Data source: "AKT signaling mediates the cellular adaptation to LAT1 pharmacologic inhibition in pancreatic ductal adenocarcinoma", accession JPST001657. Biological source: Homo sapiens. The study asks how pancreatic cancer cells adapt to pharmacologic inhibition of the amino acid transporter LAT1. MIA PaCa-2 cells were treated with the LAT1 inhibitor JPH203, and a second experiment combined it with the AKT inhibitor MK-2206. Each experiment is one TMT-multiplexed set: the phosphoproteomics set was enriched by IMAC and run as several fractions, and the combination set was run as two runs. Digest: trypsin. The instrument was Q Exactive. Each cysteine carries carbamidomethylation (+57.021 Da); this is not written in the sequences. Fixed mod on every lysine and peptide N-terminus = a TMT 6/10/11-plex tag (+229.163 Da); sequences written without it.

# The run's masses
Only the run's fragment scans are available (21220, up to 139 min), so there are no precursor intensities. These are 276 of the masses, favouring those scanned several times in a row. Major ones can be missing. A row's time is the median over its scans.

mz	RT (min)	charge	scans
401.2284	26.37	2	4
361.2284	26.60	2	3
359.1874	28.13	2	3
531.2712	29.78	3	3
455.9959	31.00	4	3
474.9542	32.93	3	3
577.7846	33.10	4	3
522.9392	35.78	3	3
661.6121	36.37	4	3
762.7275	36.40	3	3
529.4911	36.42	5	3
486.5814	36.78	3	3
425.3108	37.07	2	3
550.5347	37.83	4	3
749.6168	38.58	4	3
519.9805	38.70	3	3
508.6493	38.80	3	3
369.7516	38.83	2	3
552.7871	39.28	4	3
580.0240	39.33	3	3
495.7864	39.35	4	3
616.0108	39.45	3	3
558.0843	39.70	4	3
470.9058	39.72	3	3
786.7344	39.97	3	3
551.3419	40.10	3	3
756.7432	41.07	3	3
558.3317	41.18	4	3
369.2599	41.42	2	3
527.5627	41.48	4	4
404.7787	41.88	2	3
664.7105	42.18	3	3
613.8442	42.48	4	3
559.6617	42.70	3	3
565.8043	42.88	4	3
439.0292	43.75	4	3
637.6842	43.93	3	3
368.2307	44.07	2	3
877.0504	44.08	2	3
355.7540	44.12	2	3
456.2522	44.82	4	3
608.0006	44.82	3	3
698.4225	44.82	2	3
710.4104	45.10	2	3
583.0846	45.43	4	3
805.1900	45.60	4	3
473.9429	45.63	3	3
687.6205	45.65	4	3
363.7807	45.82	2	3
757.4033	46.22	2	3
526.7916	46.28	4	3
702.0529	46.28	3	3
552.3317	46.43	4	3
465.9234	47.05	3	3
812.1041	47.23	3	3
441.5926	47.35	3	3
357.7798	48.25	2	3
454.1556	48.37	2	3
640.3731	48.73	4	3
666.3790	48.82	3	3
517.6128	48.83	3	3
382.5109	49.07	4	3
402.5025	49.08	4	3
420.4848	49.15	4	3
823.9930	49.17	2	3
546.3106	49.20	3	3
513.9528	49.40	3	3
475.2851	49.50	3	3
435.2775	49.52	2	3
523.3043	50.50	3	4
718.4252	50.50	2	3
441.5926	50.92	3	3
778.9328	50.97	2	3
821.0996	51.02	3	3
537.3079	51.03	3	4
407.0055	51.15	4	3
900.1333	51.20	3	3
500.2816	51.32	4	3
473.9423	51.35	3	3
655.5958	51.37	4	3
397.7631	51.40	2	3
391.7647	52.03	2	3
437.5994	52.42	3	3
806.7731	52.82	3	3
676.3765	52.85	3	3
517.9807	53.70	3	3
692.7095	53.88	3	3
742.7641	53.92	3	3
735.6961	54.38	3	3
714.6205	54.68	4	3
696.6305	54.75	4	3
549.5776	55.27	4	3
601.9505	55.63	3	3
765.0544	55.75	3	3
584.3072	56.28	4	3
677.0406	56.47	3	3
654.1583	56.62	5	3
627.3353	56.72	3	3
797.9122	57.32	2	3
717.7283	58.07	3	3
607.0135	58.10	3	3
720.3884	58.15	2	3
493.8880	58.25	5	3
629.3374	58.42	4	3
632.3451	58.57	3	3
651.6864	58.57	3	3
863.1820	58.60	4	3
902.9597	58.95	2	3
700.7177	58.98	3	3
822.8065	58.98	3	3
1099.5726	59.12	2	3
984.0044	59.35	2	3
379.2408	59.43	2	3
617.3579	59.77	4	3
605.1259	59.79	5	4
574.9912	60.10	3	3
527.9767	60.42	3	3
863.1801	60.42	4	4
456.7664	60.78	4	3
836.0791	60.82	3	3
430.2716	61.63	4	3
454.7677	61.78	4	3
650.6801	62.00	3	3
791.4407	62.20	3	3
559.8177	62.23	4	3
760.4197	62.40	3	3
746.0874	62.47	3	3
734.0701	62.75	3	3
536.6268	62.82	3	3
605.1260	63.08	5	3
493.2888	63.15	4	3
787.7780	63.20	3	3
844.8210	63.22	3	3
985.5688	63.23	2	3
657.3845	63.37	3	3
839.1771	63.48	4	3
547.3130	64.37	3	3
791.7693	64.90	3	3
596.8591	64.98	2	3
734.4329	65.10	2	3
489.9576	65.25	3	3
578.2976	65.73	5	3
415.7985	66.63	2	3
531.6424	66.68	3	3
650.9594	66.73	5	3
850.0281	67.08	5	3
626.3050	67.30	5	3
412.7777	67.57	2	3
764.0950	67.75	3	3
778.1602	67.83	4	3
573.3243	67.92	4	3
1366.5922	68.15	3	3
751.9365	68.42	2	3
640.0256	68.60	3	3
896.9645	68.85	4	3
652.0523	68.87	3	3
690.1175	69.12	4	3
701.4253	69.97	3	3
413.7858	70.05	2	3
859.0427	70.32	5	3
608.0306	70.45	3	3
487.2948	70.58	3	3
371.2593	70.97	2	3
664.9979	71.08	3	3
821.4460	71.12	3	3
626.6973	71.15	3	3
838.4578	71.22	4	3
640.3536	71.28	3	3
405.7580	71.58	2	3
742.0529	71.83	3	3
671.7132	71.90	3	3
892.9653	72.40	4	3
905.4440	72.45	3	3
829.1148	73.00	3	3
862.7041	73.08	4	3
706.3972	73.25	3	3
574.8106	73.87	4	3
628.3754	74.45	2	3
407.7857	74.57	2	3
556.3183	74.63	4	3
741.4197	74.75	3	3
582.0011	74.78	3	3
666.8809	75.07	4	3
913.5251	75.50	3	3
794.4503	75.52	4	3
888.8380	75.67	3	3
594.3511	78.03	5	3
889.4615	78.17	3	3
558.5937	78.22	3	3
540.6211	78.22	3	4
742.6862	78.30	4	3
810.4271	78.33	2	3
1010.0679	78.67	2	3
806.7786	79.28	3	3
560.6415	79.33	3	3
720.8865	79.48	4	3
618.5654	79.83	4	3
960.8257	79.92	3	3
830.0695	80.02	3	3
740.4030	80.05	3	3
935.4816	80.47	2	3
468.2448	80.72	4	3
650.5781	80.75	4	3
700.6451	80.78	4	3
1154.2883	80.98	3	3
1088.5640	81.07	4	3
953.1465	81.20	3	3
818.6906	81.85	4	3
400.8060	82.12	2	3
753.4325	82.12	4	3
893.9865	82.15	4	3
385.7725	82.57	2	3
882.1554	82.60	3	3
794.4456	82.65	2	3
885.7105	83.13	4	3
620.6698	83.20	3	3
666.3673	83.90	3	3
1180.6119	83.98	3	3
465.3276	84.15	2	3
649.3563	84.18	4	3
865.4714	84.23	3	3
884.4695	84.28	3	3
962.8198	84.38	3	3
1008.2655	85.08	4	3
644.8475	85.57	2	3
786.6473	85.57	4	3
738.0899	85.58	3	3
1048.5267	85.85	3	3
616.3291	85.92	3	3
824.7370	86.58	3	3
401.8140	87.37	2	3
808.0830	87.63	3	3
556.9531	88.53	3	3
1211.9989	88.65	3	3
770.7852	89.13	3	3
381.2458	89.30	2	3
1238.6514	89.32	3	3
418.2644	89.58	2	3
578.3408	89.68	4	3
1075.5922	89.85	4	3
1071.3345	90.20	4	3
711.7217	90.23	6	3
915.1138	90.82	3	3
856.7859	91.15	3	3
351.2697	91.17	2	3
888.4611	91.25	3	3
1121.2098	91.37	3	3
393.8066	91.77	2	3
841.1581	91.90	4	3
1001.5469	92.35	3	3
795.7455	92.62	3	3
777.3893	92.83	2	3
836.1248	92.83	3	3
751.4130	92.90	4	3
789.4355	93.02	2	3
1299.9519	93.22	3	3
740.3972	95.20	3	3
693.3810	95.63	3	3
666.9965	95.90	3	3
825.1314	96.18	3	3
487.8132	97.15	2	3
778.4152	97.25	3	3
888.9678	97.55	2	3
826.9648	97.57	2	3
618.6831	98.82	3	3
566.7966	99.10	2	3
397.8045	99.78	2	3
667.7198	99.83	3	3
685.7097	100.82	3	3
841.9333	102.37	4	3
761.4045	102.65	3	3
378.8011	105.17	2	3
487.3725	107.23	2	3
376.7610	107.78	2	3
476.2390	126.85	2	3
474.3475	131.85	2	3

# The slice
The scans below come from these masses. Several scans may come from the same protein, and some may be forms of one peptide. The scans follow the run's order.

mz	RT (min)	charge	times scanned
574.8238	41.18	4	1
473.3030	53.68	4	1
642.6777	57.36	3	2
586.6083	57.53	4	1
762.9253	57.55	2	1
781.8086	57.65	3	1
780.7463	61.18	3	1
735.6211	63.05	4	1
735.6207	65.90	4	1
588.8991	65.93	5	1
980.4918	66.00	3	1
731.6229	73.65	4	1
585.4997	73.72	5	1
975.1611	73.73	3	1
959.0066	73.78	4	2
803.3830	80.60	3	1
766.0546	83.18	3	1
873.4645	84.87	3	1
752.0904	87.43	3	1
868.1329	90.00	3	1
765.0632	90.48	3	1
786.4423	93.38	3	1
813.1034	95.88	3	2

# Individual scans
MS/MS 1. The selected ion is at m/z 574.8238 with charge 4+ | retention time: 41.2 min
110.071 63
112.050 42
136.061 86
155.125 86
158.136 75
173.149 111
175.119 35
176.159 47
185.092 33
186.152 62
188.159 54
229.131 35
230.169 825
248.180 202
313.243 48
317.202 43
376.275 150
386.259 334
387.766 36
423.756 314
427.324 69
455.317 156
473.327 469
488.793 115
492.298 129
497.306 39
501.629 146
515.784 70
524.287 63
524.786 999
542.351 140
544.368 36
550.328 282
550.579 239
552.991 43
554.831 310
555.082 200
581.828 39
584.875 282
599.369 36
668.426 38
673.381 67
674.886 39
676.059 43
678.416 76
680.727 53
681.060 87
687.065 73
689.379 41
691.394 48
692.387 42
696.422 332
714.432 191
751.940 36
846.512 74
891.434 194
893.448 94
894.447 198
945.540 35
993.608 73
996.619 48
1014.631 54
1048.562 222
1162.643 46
Peak assignments:
- y1, 376.275
- y2, 473.327
- b1, 317.202
- b4, 846.512
- b4^2, 423.756
- b6, 1048.562
- b6^2, 524.786
- b8^2, 751.940
- b8^3, 501.629
- b10^3, 552.991
- y2-H2O, 455.317
- y3-H3PO4, 542.351
- y4-H3PO4, 599.369
- y5-H3PO4, 696.422
- b6-H2O^2, 515.784
- parent-H3PO4^4, 550.328
- cleaved tag, 230.169
- parent-H3PO4^4 isotope, 550.579
Top hit: SKGDSDPKPGS(+79.97)PK
Match confidence: 98%
Runners-up: -

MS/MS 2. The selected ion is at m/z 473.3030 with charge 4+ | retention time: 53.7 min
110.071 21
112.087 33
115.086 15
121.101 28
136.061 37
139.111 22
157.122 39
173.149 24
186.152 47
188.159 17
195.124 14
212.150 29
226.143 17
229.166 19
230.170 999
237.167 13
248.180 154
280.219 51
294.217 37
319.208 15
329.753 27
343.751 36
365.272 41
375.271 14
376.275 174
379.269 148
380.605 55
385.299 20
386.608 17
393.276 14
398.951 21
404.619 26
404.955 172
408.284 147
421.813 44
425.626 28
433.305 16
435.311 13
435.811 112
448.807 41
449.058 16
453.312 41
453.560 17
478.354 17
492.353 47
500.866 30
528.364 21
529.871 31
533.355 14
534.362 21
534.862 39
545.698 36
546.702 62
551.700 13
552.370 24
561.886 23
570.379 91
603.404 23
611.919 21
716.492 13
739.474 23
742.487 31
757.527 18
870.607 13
Peak assignments:
- y1, 376.275
- y2^2, 237.167
- y3, 570.379
- b1^2, 294.217
- b2^2, 343.751
- b3, 757.527
- b3^2, 379.269
- b4, 870.607
- b4^2, 435.811
- b5^2, 492.353
- b6^3, 380.605
- y3-H2O, 552.370
- y9-H3PO4^2, 603.404
- b6-NH3^2, 561.886
- b7-H3PO4^2, 611.919
- parent-H3PO4^4, 448.807
- imm R-NH3, 112.087
- cleaved tag, 230.170
- parent-H3PO4^4 isotope, 449.058
Top hit: KVAIIRT(+79.97)PPK
Match confidence: 99%
Runners-up: -

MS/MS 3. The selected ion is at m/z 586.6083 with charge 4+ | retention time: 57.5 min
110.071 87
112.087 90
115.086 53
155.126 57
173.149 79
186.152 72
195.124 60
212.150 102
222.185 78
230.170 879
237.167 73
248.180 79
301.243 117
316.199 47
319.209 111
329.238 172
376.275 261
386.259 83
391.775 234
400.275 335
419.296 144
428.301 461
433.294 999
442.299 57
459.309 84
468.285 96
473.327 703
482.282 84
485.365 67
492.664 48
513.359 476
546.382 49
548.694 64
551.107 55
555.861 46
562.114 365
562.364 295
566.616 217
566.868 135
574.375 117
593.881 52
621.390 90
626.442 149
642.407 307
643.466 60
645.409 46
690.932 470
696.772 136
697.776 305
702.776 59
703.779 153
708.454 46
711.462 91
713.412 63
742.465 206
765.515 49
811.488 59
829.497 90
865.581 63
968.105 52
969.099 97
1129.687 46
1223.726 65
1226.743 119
Peak assignments:
- y1, 376.275
- y2, 473.327
- y2^2, 237.167
- y3, 574.375
- y4, 645.409
- y5, 742.465
- y6, 829.497
- y7^2, 593.881
- y8^2, 642.407
- y9^2, 690.932
- b1, 329.238
- b2, 400.275
- b3, 513.359
- b4, 626.442
- b5^2, 391.775
- b6^2, 482.282
- y6-H2O, 811.488
- b5-NH3, 765.515
- b6-H3PO4, 865.581
- b6-H3PO4^2, 433.294
- a1, 301.243
- a3, 485.365
- parent-H3PO4^4, 562.114
- imm R-NH3, 112.087
- cleaved tag, 230.170
- parent-H3PO4^4 isotope, 562.364
Top hit: VAIIRT(+79.97)PPKSPATPK
Match confidence: 99%
Runners-up: -

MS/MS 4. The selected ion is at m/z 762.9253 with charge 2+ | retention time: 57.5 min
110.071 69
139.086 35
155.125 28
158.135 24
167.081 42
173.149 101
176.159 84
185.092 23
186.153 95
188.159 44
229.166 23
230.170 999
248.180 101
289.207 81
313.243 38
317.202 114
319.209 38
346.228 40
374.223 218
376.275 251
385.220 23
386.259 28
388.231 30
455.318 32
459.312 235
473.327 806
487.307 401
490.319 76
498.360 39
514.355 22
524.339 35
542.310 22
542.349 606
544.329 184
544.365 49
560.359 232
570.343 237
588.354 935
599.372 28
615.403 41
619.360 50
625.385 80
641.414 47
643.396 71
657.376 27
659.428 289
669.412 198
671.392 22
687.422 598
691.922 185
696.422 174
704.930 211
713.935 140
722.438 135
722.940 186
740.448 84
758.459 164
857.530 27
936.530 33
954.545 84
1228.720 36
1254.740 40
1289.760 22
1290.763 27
Peak assignments:
- y1, 376.275
- y2, 473.327
- y3, 560.359
- b1, 317.202
- b2, 374.223
- b3, 487.307
- b4, 588.354
- b5, 687.422
- y2-H2O, 455.318
- y3-H2O, 542.349
- y4-H3PO4, 643.396
- y5-H3PO4, 740.448
- b4-H2O, 570.343
- b5-H2O, 669.412
- b8-H3PO4, 954.545
- a1, 289.207
- a2, 346.228
- a3, 459.312
- a5, 659.428
- parent-H3PO4^2, 713.935
- int. SP-H2O, 167.081
- int. SP, 185.092
- cleaved tag, 230.170
Top hit: SGLTVPT(+79.97)SPK
Match confidence: 75%
Runners-up: SGLTVPTS(+79.97)PK (prob. 25%)
The site of the modification is ambiguous.

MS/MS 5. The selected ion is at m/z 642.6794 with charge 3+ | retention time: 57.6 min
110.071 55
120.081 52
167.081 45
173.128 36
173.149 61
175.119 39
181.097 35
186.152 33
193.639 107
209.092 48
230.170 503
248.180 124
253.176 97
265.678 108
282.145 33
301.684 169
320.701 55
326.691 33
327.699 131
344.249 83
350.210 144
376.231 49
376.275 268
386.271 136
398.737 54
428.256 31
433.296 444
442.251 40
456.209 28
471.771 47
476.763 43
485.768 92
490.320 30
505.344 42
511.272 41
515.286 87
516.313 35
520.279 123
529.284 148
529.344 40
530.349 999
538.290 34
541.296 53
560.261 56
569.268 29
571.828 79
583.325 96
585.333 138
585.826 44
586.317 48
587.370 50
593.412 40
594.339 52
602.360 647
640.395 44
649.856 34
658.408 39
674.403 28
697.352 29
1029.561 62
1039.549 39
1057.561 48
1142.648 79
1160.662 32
Peak assignments:
- y1, 376.275
- y2, 433.296
- y3, 530.349
- y3^2, 265.678
- y4, 658.408
- y11^2, 697.352
- b1, 386.271
- b1^2, 193.639
- y4-H2O, 640.395
- b2-NH3, 516.313
- b3-H3PO4, 602.360
- b3-H3PO4^2, 301.684
- b4-H3PO4^2, 350.210
- b5-H3PO4^2, 398.737
- b6-H3PO4^2, 442.251
- b7-H3PO4^2, 485.768
- b8-H3PO4, 1057.561
- b8-H3PO4^2, 529.284
- b8-H2O^2, 569.268
- b9-H3PO4^2, 585.826
- b10-H3PO4^2, 649.856
- a2, 505.344
- int. PPS, 282.145
- int. PPSSS, 456.209
- imm F, 120.081
- cleaved tag, 230.170
Top hit: RFS(+79.97)PPSSSLQPGK
Match confidence: 99%
Runners-up: -

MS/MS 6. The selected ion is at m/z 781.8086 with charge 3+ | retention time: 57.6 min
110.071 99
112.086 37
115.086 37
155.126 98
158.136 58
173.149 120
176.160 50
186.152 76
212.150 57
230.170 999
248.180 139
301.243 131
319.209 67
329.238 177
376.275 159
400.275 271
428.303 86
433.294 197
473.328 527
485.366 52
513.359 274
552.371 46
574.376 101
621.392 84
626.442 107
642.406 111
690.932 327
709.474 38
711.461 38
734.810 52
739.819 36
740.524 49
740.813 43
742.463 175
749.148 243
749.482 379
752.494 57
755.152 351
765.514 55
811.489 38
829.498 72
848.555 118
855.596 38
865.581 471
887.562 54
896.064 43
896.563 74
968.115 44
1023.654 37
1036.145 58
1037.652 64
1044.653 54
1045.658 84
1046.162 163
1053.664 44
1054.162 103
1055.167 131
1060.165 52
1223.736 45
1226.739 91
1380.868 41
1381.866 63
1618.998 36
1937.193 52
The same neutral mass as scan 3, in a different charge state and at about the same time. Recurring here: scan 3's b4, y1, y2, y3, y5, y6, y8^2 and y9^2.
Peak assignments:
- y1, 376.275
- y2, 473.328
- y3, 574.376
- y5, 742.463
- y6, 829.498
- y8^2, 642.406
- y9, 1380.868
- y9^2, 690.932
- b1, 329.238
- b2, 400.275
- b3, 513.359
- b4, 626.442
- y6-H2O, 811.489
- b5-NH3, 765.514
- b6-H3PO4, 865.581
- b6-H3PO4^2, 433.294
- b10-H3PO4^2, 752.494
- a1, 301.243
- a3, 485.366
- parent-H3PO4^3, 749.148
- int. PPK, 552.371
- imm R-NH3, 112.086
- cleaved tag, 230.170
- parent-H3PO4^3 isotope, 749.482
- y9 isotope, 1381.866
Top hit: VAIIRT(+79.97)PPKSPATPK
Match confidence: 99%
Runners-up: -

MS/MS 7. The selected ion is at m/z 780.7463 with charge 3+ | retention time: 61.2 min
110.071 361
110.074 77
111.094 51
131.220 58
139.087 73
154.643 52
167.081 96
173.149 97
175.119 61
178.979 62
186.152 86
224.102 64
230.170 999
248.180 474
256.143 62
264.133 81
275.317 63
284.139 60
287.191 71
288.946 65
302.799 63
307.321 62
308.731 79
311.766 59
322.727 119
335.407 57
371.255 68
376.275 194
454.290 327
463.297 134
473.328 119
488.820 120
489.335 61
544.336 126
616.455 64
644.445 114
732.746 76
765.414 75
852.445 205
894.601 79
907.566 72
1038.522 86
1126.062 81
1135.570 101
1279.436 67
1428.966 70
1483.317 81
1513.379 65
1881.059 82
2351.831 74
Peak assignments:
- y1, 376.275
- y5, 765.414
- y6, 852.445
- y7, 1038.522
- y8, 1135.570
- b1, 287.191
- b2, 644.445
- b2^2, 322.727
- b3^2, 371.255
- b5-H3PO4, 907.566
- b5-H3PO4^2, 454.290
- a2, 616.455
- cleaved tag, 230.170
Top hit: GKPPS(+79.97)PTPWSGSNMK selected as M+2
Match confidence: 75%
Runners-up: GKPPSPT(+79.97)PWSGSNMK selected as M+2 (prob. 25%)
The site of the modification is ambiguous.

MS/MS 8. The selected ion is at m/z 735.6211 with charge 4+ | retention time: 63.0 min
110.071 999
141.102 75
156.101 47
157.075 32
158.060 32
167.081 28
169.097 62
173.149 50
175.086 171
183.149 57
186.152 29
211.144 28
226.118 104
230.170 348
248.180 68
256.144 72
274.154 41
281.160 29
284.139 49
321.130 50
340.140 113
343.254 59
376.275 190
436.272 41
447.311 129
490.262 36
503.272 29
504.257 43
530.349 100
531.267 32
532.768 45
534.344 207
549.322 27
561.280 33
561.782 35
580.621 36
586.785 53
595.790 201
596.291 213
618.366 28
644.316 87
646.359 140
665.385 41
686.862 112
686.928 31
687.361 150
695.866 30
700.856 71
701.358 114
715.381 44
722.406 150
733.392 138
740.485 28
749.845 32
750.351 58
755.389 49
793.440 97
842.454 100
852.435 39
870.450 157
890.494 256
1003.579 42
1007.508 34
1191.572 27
Peak assignments:
- y1, 376.275
- y2, 447.311
- y3, 534.344
- b1, 343.254
- b4, 646.359
- b5, 733.392
- b6, 870.450
- b7, 1007.508
- b7^2, 504.257
- b8^2, 532.768
- b9^2, 561.280
- b12^2, 749.845
- b5-H2O, 715.381
- b6-H2O, 852.435
- b10-H3PO4^2, 595.790
- b11-H3PO4^2, 644.316
- b12-H3PO4^2, 700.856
- a4, 618.366
- a6, 842.454
- int. PA-CO, 141.102
- int. PA, 169.097
- int. PI-CO, 183.149
- int. PI, 211.144
- int. PAG, 226.118
- imm H, 110.071
- cleaved tag, 230.170
- b9^2 isotope, 561.782
- b10-H3PO4^2 isotope, 596.291
- b12-H3PO4^2 isotope, 701.358
- b12^2 isotope, 750.351
Top hit: LSSESHHGGS(+79.97)PIHWVLPAGM(+15.99)SAK
Match confidence: 99%
Runners-up: -

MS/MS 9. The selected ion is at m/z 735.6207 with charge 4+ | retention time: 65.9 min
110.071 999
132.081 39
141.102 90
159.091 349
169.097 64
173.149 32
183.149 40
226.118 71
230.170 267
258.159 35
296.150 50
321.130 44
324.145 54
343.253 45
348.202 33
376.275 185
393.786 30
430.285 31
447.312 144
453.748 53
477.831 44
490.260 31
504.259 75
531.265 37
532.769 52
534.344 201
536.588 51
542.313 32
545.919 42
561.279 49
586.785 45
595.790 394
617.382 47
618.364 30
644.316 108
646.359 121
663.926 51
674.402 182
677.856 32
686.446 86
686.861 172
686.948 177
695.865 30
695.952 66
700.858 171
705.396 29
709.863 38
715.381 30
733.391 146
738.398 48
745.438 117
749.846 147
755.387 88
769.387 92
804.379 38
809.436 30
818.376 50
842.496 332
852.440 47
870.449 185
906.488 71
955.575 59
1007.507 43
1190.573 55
Same precursor as scan 8, but 3 min later. Recurring here: scan 8's b7, b7^2, b8^2, b9^2, b12^2, y1, y2 and y3.
Peak assignments:
- y1, 376.275
- y2, 447.312
- y3, 534.344
- y5, 738.398
- y6, 809.436
- y7, 906.488
- y7^2, 453.748
- b1, 343.253
- b2, 430.285
- b4, 646.359
- b5, 733.391
- b6, 870.449
- b7, 1007.507
- b7^2, 504.259
- b8^2, 532.769
- b9^2, 561.279
- b12^2, 749.846
- b13^2, 818.376
- b13^3, 545.919
- y4-CH4SO, 617.382
- y5-CH4SO, 674.402
- y6-CH4SO, 745.438
- y7-CH4SO, 842.496
- y8-CH4SO, 955.575
- b5-H2O, 715.381
- b6-H2O, 852.440
- b10-H3PO4, 1190.573
- b10-H3PO4^2, 595.790
- b11-H3PO4^2, 644.316
- b12-H3PO4^2, 700.858
- b13-H3PO4^2, 769.387
- a4, 618.364
- a5, 705.396
- int. PA-CO, 141.102
- int. PA, 169.097
- int. PAG, 226.118
- int. HW-CO, 296.150
- int. HW, 324.145
- int. PIH, 348.202
- imm H, 110.071
- imm W, 159.091
- cleaved tag, 230.170
Top hit: LSSESHHGGS(+79.97)PIHWVLPAGM(+15.99)SAK
Match confidence: 99%
Runners-up: -

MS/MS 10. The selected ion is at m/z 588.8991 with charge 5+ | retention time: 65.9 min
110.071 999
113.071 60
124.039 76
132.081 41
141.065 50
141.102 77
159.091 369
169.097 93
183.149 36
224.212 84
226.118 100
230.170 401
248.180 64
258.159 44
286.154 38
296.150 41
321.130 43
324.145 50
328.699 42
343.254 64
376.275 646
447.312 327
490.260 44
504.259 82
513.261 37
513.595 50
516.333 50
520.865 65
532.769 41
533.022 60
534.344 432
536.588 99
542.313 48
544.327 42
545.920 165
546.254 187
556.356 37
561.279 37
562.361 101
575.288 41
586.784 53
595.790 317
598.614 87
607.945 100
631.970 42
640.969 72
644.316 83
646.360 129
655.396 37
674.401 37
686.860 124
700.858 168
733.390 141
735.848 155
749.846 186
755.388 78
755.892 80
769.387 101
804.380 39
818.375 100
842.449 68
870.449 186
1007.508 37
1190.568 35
Peak assignments:
- y1, 376.275
- y2, 447.312
- y3, 534.344
- b1, 343.254
- b4, 646.360
- b5, 733.390
- b6, 870.449
- b7, 1007.508
- b7^2, 504.259
- b8^2, 532.769
- b9^2, 561.279
- b12^2, 749.846
- b13^2, 818.375
- b13^3, 545.920
- b14^3, 607.945
- b15^3, 640.969
- y3-H2O, 516.333
- y5-CH4SO, 674.401
- b10-H3PO4, 1190.568
- b10-H3PO4^2, 595.790
- b11-H3PO4^2, 644.316
- b12-H3PO4^2, 700.858
- b13-H3PO4^2, 769.387
- a6, 842.449
- int. PA-CO, 141.102
- int. PA, 169.097
- int. PAG, 226.118
- int. WV-CO, 258.159
- int. WV, 286.154
- int. HW-CO, 296.150
- int. HW, 324.145
- imm H, 110.071
- imm W, 159.091
- cleaved tag, 230.170
- b13^3 isotope, 546.254
Top hit: LSSESHHGGS(+79.97)PIHWVLPAGM(+15.99)SAK selected as M+1
Match confidence: 95%
Runners-up: -

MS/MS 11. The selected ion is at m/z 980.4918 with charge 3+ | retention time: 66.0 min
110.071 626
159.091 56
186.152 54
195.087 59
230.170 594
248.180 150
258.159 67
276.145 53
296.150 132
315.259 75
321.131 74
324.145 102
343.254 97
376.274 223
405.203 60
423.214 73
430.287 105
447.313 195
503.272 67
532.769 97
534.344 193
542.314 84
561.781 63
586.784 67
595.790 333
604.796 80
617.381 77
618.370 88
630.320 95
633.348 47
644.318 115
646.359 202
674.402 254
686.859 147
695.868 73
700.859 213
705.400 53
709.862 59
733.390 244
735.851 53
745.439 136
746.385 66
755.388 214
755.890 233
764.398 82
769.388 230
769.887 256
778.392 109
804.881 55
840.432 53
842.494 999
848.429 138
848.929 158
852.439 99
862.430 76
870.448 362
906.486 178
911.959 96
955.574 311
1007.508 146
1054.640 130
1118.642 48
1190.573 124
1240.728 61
The same neutral mass as scan 9, in a different charge state and at about the same time. Shared peaks include scan 9's b5, b6, b7, b8^2, y1, y2, y3 and y7.
Peak assignments:
- y1, 376.274
- y2, 447.313
- y3, 534.344
- y7, 906.486
- y9, 1118.642
- b1, 343.254
- b2, 430.287
- b4, 646.359
- b5, 733.390
- b6, 870.448
- b7, 1007.508
- b8^2, 532.769
- y4-CH4SO, 617.381
- y5-CH4SO, 674.402
- y6-CH4SO, 745.439
- y7-CH4SO, 842.494
- y8-CH4SO, 955.574
- y9-CH4SO, 1054.640
- y10-CH4SO, 1240.728
- b6-H2O, 852.439
- b10-H3PO4, 1190.573
- b10-H3PO4^2, 595.790
- b11-H3PO4^2, 644.318
- b12-H3PO4^2, 700.859
- b13-H3PO4^2, 769.388
- b14-H3PO4^2, 862.430
- b15-H3PO4^2, 911.959
- a1, 315.259
- a5, 705.400
- int. HG, 195.087
- int. HW-CO, 296.150
- int. HW, 324.145
- int. HWV, 423.214
- int. PIHWV, 633.348
- imm H, 110.071
- imm W, 159.091
- cleaved tag, 230.170
- b13-H3PO4^2 isotope, 769.887
Top hit: LSSESHHGGS(+79.97)PIHWVLPAGM(+15.99)SAK
Match confidence: 99%
Runners-up: -

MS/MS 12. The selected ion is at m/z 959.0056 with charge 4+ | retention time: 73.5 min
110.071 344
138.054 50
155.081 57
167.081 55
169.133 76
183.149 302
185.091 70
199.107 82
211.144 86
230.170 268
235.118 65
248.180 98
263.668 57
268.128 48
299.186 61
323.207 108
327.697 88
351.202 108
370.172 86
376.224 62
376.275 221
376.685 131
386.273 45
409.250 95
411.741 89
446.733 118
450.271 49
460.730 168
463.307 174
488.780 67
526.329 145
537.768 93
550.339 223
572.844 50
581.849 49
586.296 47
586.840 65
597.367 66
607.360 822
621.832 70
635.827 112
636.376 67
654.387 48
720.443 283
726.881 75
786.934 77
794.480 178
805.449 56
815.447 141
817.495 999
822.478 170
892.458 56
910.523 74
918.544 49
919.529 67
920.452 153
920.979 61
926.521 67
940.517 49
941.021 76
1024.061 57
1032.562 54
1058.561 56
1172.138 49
Peak assignments:
- y1, 376.275
- y2, 463.307
- y3, 550.339
- y4, 607.360
- y5, 720.443
- y6, 817.495
- y6^2, 409.250
- y7, 918.544
- b1, 386.273
- b5^2, 376.685
- b7, 920.452
- b7^2, 460.730
- b9^2, 537.768
- b10^2, 586.296
- b11^2, 635.827
- b17^2, 920.979
- b3-H3PO4, 526.329
- b3-H3PO4^2, 263.668
- b4-H3PO4, 597.367
- b4-H3PO4^2, 299.186
- b5-H3PO4, 654.387
- b5-H3PO4^2, 327.697
- b6-H3PO4^2, 376.224
- b7-H3PO4, 822.478
- b7-H3PO4^2, 411.741
- b8-H3PO4, 919.529
- b9-H3PO4^2, 488.780
- b11-H3PO4^2, 586.840
- b12-H3PO4^2, 636.376
- b13-H2O^2, 726.881
- b15-H3PO4^2, 786.934
- b16-H3PO4^2, 815.447
- b18-H3PO4^2, 940.517
- b20-H3PO4^2, 1032.562
- a7, 892.458
- int. GP, 155.081
- int. PS-H2O, 167.081
- int. LP-CO, 183.149
- int. PS, 185.091
- int. PT, 199.107
- int. LP, 211.144
- int. HP, 235.118
- int. PGPV, 351.202
- int. PTGN, 370.172
- int. PGPVV, 450.271
- imm H, 110.071
- cleaved tag, 230.170
- b18-H3PO4^2 isotope, 941.021
Top hit: RAS(+79.97)AGPAPGPVVTAEGLHPSLPSPTGNSTPLGSSK
Match confidence: 99%
Runners-up: -

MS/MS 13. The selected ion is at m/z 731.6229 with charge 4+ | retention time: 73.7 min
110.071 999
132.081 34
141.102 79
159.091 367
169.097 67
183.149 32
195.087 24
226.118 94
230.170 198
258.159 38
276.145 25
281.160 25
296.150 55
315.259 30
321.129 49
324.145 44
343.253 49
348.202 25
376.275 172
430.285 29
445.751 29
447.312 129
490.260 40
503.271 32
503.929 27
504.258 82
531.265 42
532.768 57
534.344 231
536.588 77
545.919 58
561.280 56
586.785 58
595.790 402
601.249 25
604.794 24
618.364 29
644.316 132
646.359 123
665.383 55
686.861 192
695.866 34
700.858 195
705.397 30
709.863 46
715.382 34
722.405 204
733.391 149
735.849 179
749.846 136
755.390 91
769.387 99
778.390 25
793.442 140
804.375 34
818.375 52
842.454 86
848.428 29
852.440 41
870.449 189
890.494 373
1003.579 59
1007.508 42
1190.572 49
Relative to scan 11, this peptide measures about 15.99 Da lighter. Recurring here: that scan's b4, b5, b6, b7, b8^2, y1, y2 and y3. Shifted by that mass: that scan's y7 to 890.494.
Peak assignments:
- y1, 376.275
- y2, 447.312
- y3, 534.344
- y4, 665.383
- y5, 722.405
- y6, 793.442
- y7, 890.494
- y7^2, 445.751
- y8, 1003.579
- b1, 343.253
- b2, 430.285
- b4, 646.359
- b5, 733.391
- b6, 870.449
- b7, 1007.508
- b7^2, 504.258
- b8^2, 532.768
- b9^2, 561.280
- b12^2, 749.846
- b13^2, 818.375
- b13^3, 545.919
- b5-H2O, 715.382
- b6-H2O, 852.440
- b10-H3PO4, 1190.572
- b10-H3PO4^2, 595.790
- b11-H3PO4^2, 644.316
- b12-H3PO4^2, 700.858
- b13-H3PO4^2, 769.387
- a1, 315.259
- a4, 618.364
- a5, 705.397
- a6, 842.454
- int. PA-CO, 141.102
- int. PA, 169.097
- int. HG, 195.087
- int. PAG, 226.118
- int. HW-CO, 296.150
- int. HW, 324.145
- int. PIH, 348.202
- imm H, 110.071
- imm W, 159.091
- cleaved tag, 230.170
Top hit: LSSESHHGGS(+79.97)PIHWVLPAGMSAK
Match confidence: 99%
Runners-up: -

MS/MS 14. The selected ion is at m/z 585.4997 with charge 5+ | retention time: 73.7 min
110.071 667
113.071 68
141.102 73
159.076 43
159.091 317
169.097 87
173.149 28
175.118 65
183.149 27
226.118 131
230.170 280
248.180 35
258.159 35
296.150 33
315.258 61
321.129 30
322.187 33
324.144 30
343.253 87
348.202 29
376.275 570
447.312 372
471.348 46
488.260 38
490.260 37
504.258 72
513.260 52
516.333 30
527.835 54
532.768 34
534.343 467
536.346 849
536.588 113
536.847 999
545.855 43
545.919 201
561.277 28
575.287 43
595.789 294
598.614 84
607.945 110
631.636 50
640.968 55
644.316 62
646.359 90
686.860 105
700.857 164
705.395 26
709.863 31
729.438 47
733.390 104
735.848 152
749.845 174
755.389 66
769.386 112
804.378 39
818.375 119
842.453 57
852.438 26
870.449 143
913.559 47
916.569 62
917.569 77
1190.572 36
The same neutral mass as scan 13, at another charge and at about the same time. Shared peaks include that scan's b8^2, b9^2, b12^2, b13^2, b13^3, y1, y2 and y3.
Peak assignments:
- y1, 376.275
- y2, 447.312
- y3, 534.343
- b1, 343.253
- b4, 646.359
- b5, 733.390
- b6, 870.449
- b7^2, 504.258
- b8^2, 532.768
- b9^2, 561.277
- b12^2, 749.845
- b13^2, 818.375
- b13^3, 545.919
- b14^3, 607.945
- b15^3, 640.968
- y3-H2O, 516.333
- b6-H2O, 852.438
- b10-H3PO4, 1190.572
- b10-H3PO4^2, 595.789
- b11-H3PO4^2, 644.316
- b12-H3PO4^2, 700.857
- b13-H3PO4^2, 769.386
- a1, 315.258
- a5, 705.395
- a6, 842.453
- int. PA-CO, 141.102
- int. SA, 159.076
- int. PA, 169.097
- int. PAG, 226.118
- int. HW-CO, 296.150
- int. HW, 324.144
- int. PIH, 348.202
- imm H, 110.071
- imm W, 159.091
- cleaved tag, 230.170
Top hit: LSSESHHGGS(+79.97)PIHWVLPAGMSAK
Match confidence: 99%
Runners-up: -

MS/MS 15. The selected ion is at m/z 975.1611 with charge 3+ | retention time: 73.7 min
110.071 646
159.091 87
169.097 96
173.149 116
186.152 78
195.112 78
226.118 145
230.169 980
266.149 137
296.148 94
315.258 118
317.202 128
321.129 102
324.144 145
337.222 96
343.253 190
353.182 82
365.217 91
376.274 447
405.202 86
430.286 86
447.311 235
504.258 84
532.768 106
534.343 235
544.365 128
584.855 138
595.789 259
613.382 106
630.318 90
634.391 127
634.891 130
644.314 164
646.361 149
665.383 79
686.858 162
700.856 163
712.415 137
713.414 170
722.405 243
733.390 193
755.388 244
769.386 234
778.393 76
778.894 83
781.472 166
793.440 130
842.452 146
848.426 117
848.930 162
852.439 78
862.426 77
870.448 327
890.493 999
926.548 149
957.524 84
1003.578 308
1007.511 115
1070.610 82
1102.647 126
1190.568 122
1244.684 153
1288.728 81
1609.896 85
The same neutral mass as scan 14, in a different charge state and at about the same time. Recurring here: that scan's b4, b5, b6, b7^2, b8^2, y1, y2 and y3.
Peak assignments:
- y1, 376.274
- y2, 447.311
- y3, 534.343
- y4, 665.383
- y5, 722.405
- y6, 793.440
- y7, 890.493
- y8, 1003.578
- y9, 1102.647
- y10, 1288.728
- b1, 343.253
- b2, 430.286
- b4, 646.361
- b5, 733.390
- b6, 870.448
- b7, 1007.511
- b7^2, 504.258
- b8^2, 532.768
- b6-H2O, 852.439
- b10-H3PO4, 1190.568
- b10-H3PO4^2, 595.789
- b11-H3PO4^2, 644.314
- b12-H3PO4^2, 700.856
- b13-H3PO4^2, 769.386
- b14-H3PO4^2, 862.426
- a1, 315.258
- a6, 842.452
- int. PA, 169.097
- int. PAG, 226.118
- int. HW-CO, 296.148
- int. HW, 324.144
- imm H, 110.071
- imm W, 159.091
- cleaved tag, 230.169
Top hit: LSSESHHGGS(+79.97)PIHWVLPAGMSAK
Match confidence: 99%
Runners-up: -

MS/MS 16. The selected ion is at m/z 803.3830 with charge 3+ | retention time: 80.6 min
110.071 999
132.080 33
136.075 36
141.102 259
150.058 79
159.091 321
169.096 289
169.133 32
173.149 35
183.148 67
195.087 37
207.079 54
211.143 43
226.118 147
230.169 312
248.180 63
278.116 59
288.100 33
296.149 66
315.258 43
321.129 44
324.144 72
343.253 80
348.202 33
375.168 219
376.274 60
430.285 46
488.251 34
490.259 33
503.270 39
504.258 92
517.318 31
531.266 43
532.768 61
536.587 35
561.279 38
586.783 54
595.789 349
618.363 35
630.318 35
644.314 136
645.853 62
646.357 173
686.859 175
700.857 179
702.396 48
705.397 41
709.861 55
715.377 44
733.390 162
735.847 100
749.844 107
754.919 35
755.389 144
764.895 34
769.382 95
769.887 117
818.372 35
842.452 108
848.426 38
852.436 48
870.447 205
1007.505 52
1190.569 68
Against scan 15, this peptide measures about 515.33 Da lighter. Recurring here: scan 15's b1, b2, b4, b5, b6, b7, b7^2 and b8^2. Shifted by that mass: scan 15's y7 to 375.168 (y4 here), y8 to 488.251 (y5 here).
Peak assignments:
- y1, 150.058
- y2, 207.079
- y3, 278.116
- y4, 375.168
- y5, 488.251
- b1, 343.253
- b2, 430.285
- b3, 517.318
- b4, 646.357
- b5, 733.390
- b6, 870.447
- b7, 1007.505
- b7^2, 504.258
- b8^2, 532.768
- b9^2, 561.279
- b12^2, 749.844
- b13^2, 818.372
- b5-H2O, 715.377
- b6-H2O, 852.436
- b10-H3PO4, 1190.569
- b10-H3PO4^2, 595.789
- b11-H3PO4^2, 644.314
- b12-H3PO4^2, 700.857
- b13-H3PO4^2, 769.382
- a1, 315.258
- a4, 618.363
- a5, 705.397
- a6, 842.452
- int. PA-CO, 141.102
- int. PA, 169.096
- int. PI-CO, 183.148
- int. HG, 195.087
- int. PI, 211.143
- int. PAG, 226.118
- int. HW-CO, 296.149
- int. HW, 324.144
- int. PIH, 348.202
- imm H, 110.071
- imm W, 159.091
- cleaved tag, 230.169
- b13-H3PO4^2 isotope, 769.887
Top hit: LSSESHHGGS(+79.97)PIHWVLPAGM
Match confidence: 99%
Runners-up: -

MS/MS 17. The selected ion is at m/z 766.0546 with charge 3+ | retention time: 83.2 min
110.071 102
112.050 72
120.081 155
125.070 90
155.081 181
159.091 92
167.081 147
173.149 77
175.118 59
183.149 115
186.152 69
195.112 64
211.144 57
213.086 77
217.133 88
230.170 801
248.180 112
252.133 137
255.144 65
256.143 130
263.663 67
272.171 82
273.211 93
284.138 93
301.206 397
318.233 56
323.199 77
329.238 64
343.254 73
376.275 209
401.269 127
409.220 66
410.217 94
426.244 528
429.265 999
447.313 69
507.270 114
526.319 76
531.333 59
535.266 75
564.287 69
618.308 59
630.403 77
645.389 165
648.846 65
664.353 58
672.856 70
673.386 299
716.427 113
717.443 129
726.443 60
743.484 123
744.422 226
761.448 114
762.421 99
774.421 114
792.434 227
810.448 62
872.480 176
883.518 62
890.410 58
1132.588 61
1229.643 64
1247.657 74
Peak assignments:
- y1, 175.118
- y2, 272.171
- y4, 426.244
- y8, 890.410
- b1, 301.206
- b2, 429.265
- b3, 526.319
- b4, 673.386
- b5, 744.422
- b6, 872.480
- y2-NH3, 255.144
- y4-NH3, 409.220
- y8-H3PO4, 792.434
- y11-H3PO4, 1132.588
- y12-H3PO4, 1229.643
- a1, 273.211
- a2, 401.269
- a4, 645.389
- a5, 716.427
- int. PG, 155.081
- int. PL-CO, 183.149
- int. PP, 195.112
- int. PL, 211.144
- int. PPG, 252.133
- int. PW-CO, 256.143
- int. PW, 284.138
- int. PPGPW, 535.266
- imm F, 120.081
- imm W, 159.091
- cleaved tag, 230.170
Top hit: AQPFAQPPGPWPLSS(+79.97)PGPR
Match confidence: 80%
Runners-up: AQPFAQPPGPWPLS(+79.97)SPGPR (prob. 20%)
The site of the modification is ambiguous.

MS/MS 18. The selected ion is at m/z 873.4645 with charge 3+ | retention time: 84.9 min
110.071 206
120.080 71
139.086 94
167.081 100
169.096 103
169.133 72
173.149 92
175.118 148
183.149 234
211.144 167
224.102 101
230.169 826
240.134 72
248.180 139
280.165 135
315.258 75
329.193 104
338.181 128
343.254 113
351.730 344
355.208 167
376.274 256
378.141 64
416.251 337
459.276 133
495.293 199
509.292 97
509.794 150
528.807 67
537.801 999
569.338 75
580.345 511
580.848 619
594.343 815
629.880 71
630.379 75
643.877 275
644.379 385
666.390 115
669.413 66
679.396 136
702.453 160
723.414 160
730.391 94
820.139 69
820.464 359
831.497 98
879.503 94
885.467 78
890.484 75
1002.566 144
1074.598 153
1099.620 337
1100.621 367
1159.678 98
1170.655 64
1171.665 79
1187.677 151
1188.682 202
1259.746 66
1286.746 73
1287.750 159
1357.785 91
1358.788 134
Peak assignments:
- y1, 175.118
- y6, 730.391
- b2, 702.453
- b2^2, 351.730
- b3, 831.497
- b3^2, 416.251
- b4^2, 509.292
- b5, 1074.598
- b5^2, 537.801
- b6, 1187.677
- b6^2, 594.343
- b7, 1286.746
- b7^2, 643.877
- b8, 1357.785
- b8^2, 679.396
- y3-CH4SO, 355.208
- y5-CH4SO, 569.338
- y6-CH4SO, 666.390
- y7-CH4SO, 723.414
- y8-CH4SO, 820.464
- b6-NH3, 1170.655
- a6, 1159.678
- int. PIS(+79.97), 378.141
- cleaved tag, 230.169
- b7^2 isotope, 644.379
- b6-NH3 isotope, 1171.665
- b6 isotope, 1188.682
- b8 isotope, 1358.788
Top hit: KDEWGLVAPIS(+79.97)PGPLTPM(+15.99)R
Match confidence: 95%
Runners-up: -

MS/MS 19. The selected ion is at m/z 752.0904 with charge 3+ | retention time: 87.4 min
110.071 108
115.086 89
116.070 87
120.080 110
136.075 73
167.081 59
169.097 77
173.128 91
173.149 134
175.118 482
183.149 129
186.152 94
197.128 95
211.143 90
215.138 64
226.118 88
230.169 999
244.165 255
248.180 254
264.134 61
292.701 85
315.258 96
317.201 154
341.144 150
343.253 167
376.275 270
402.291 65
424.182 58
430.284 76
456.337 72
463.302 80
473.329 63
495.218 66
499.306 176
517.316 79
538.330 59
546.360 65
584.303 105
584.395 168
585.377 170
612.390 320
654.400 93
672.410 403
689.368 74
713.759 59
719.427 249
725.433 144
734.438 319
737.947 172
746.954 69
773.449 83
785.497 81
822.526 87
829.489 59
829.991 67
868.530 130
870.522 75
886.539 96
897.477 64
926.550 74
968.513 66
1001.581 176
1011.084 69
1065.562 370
Peak assignments:
- y1, 175.118
- y9, 897.477
- y10, 968.513
- y11, 1065.562
- y16^2, 829.489
- b1, 317.201
- b2, 430.284
- b3-H3PO4, 499.306
- b4-H3PO4, 612.390
- b6-H3PO4, 822.526
- b8-H3PO4^2, 546.360
- b13-H3PO4^2, 737.947
- b16-H3PO4^2, 870.522
- a2, 402.291
- parent-H3PO4^3, 719.427
- int. PAG, 226.118
- cleaved tag, 230.169
- y16^2 isotope, 829.991
Top hit: SLS(+79.97)LPILRPAGTGPPALER
Match confidence: 99%
Runners-up: -

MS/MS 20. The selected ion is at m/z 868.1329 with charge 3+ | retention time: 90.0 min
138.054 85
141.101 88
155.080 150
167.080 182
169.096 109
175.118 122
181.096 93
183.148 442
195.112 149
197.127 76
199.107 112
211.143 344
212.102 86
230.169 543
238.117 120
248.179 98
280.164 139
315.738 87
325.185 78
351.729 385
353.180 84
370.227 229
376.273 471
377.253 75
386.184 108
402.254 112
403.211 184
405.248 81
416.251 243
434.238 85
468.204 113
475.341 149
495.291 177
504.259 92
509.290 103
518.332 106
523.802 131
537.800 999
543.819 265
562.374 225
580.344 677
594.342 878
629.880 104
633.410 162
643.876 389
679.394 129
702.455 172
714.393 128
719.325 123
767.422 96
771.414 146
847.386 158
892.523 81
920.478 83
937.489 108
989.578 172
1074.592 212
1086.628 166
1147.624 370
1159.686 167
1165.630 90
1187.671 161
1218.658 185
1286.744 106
Compared with scan 18, this peptide measures about 15.99 Da lighter. Shared peaks include scan 18's b5, b5^2, b6, b6^2, b7, b7^2, b8^2 and y1. Shifted by that mass: that scan's y6 to 714.393.
Peak assignments:
- y1, 175.118
- y3, 403.211
- y4, 504.259
- y6, 714.393
- y7, 771.414
- b2, 702.455
- b2^2, 351.729
- b3^2, 416.251
- b4^2, 509.290
- b5, 1074.592
- b5^2, 537.800
- b6, 1187.671
- b6^2, 594.342
- b7, 1286.744
- b7^2, 643.876
- b8^2, 679.394
- y3-NH3, 386.184
- y9-H3PO4, 937.489
- y11-H3PO4, 1147.624
- y12-H3PO4, 1218.658
- a6, 1159.686
- int. AP-CO, 141.101
- int. PG, 155.080
- int. AP, 169.096
- int. TP-H2O, 181.096
- int. PI-CO, 183.148
- int. TP, 199.107
- int. PI, 211.143
- cleaved tag, 230.169
Top hit: KDEWGLVAPIS(+79.97)PGPLTPMR
Match confidence: 99%
Runners-up: -

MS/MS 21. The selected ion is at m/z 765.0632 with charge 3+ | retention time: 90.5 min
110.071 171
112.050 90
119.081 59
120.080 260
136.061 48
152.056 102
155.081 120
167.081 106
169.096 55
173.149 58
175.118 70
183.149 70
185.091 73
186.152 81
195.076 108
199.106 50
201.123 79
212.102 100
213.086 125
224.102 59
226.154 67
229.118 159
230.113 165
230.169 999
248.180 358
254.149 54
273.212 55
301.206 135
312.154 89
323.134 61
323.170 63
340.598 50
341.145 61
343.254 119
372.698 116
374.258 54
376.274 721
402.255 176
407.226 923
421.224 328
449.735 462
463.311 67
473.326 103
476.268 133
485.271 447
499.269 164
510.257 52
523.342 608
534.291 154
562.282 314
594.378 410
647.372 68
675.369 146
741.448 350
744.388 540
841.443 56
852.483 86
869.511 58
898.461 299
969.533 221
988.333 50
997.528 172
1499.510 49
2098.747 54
Peak assignments:
- y1, 376.274
- y2, 523.342
- y3, 594.378
- y4, 741.448
- y5, 869.511
- b1, 301.206
- b2, 402.255
- b3, 562.282
- b4, 675.369
- y5-NH3, 852.483
- b5-H3PO4, 744.388
- b6-H3PO4, 841.443
- b7-H3PO4, 898.461
- b8-H3PO4, 997.528
- a1, 273.212
- a2, 374.258
- a3, 534.291
- a4, 647.372
- int. PGV, 254.149
- imm F, 120.080
- cleaved tag, 230.169
Top hit: ATCIS(+79.97)PGVVETQFAFK
Match confidence: 99%
Runners-up: -

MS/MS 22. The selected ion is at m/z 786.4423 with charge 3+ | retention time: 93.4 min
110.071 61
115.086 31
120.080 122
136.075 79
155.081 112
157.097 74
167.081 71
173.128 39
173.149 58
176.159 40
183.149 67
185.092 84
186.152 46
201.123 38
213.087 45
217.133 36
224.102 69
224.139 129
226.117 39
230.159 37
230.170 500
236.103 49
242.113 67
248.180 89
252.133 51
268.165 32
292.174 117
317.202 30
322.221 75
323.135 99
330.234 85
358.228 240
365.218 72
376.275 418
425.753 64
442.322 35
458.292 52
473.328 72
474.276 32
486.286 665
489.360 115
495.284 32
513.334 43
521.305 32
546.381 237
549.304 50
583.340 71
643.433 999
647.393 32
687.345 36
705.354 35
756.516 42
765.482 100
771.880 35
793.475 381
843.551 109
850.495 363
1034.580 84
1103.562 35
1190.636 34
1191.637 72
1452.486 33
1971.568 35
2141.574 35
Peak assignments:
- y1, 376.275
- y2, 489.360
- y3, 546.381
- y4, 643.433
- y4^2, 322.221
- y5, 756.516
- y6, 843.551
- b1, 358.228
- b2, 486.286
- b3, 583.340
- b5, 793.475
- b6, 850.495
- b8, 1034.580
- b10-H3PO4, 1190.636
- a1, 330.234
- a2, 458.292
- a5, 765.482
- int. GP, 155.081
- int. PS-CO, 157.097
- int. PS-H2O, 167.081
- int. LS-CO, 173.128
- int. PS, 185.092
- int. LS, 201.123
- int. GPS-H2O, 224.102
- int. QP, 226.117
- int. GPS, 242.113
- int. PLG, 268.165
- int. PPLG, 365.218
- int. PPLGPS, 549.304
- cleaved tag, 230.170
Top hit: QQPPLGPSSS(+79.97)LLSLPGLK
Match confidence: 45%
Runners-up: QQPPLGPSS(+79.97)SLLSLPGLK (prob. 40%)
The site of the modification is ambiguous.

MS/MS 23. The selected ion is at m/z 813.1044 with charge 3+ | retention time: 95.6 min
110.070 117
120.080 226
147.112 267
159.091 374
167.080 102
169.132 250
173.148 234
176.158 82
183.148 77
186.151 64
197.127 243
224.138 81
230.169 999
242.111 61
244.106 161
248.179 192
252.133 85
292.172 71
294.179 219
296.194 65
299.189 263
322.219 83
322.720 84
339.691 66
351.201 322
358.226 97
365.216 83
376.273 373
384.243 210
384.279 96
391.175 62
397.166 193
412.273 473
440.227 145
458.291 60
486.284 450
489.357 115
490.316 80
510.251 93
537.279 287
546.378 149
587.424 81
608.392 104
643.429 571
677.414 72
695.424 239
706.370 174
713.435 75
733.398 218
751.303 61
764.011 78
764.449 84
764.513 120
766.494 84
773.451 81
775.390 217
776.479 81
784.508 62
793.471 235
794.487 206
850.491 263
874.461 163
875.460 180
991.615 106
Peak assignments:
- y1, 376.273
- y2, 489.357
- y3, 546.378
- y4, 643.429
- y4^2, 322.219
- b1, 358.226
- b2, 486.284
- b5, 793.471
- b6, 850.491
- a2, 458.291
- int. GPS, 242.111
- int. PPLG, 365.216
- cleaved tag, 230.169
Top hit: QQPPLGPSS(+79.97)S(+79.97)LLSLPGLK
Match confidence: 20%
Runners-up: QQPPLGPSS(+79.97)SLLS(+79.97)LPGLK (prob. 15%); QQPPLGPS(+79.97)S(+79.97)SLLSLPGLK (prob. 15%); QQPPLGPS(+79.97)SS(+79.97)LLSLPGLK (prob. 15%)
The site of the modification is ambiguous.

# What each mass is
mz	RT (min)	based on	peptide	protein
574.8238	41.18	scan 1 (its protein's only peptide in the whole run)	SKGDSDPKPGS(+79.97)PK	PHF20 (rests on one peptide)
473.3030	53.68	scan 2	KVAIIRT(+79.97)PPK	MAP2
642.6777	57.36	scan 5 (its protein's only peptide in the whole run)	RFS(+79.97)PPSSSLQPGK	RUNX2 (rests on one peptide)
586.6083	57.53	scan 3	VAIIRT(+79.97)PPKSPATPK	MAP2
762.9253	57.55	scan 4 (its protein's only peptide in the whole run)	SGLTVPT(+79.97)SPK (site uncertain)	PDCD4 (rests on one peptide)
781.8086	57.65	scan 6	VAIIRT(+79.97)PPKSPATPK	MAP2
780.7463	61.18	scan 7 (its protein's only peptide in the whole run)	GKPPS(+79.97)PTPWSGSNMK selected as M+2 (site uncertain)	CCDC61 (rests on one peptide)
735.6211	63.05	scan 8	LSSESHHGGS(+79.97)PIHWVLPAGM(+15.99)SAK	YTHDC1
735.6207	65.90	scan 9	LSSESHHGGS(+79.97)PIHWVLPAGM(+15.99)SAK	YTHDC1
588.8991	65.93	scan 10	LSSESHHGGS(+79.97)PIHWVLPAGM(+15.99)SAK selected as M+1	YTHDC1
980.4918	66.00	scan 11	LSSESHHGGS(+79.97)PIHWVLPAGM(+15.99)SAK	YTHDC1
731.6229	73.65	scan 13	LSSESHHGGS(+79.97)PIHWVLPAGMSAK	YTHDC1
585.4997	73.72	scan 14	LSSESHHGGS(+79.97)PIHWVLPAGMSAK	YTHDC1
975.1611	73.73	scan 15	LSSESHHGGS(+79.97)PIHWVLPAGMSAK	YTHDC1
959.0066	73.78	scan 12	RAS(+79.97)AGPAPGPVVTAEGLHPSLPSPTGNSTPLGSSK	TBC1D10B
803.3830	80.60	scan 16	LSSESHHGGS(+79.97)PIHWVLPAGM	YTHDC1
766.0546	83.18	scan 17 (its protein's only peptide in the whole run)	AQPFAQPPGPWPLSS(+79.97)PGPR (site uncertain)	MCRIP2 (rests on one peptide)
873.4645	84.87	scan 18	KDEWGLVAPIS(+79.97)PGPLTPM(+15.99)R	MAP2
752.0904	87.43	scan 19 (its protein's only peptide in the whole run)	SLS(+79.97)LPILRPAGTGPPALER	PLEKHG5 (rests on one peptide)
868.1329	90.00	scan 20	KDEWGLVAPIS(+79.97)PGPLTPMR	MAP2
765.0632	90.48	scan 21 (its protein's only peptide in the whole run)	ATCIS(+79.97)PGVVETQFAFK	DHRS11 (rests on one peptide)
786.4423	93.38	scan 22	QQPPLGPSSS(+79.97)LLSLPGLK (site uncertain)	TBC1D10B
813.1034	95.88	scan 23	QQPPLGPSS(+79.97)S(+79.97)LLSLPGLK (only a guess)	TBC1D10B, if the peptide is right

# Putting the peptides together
- Scans 2, 3, 6, 18 and 20: 3 peptides of Microtubule-associated protein 2 (MAP2, P11137). These scans cover residues 275-293 and 1643-1658 of its 1827 residues.
- Scans 8, 9, 10, 11, 13, 14, 15 and 16: 2 peptides of YTH domain-containing protein 1 (YTHDC1, Q96MU7). These scans cover residues 415-437 of its 727 residues.
- Scans 12 and 22: 2 peptides of TBC1 domain family member 10B (TBC1D10B, Q4KMP7). These scans cover residues 649-666 and 685-719 of its 808 residues. Scan 23 may belong here too.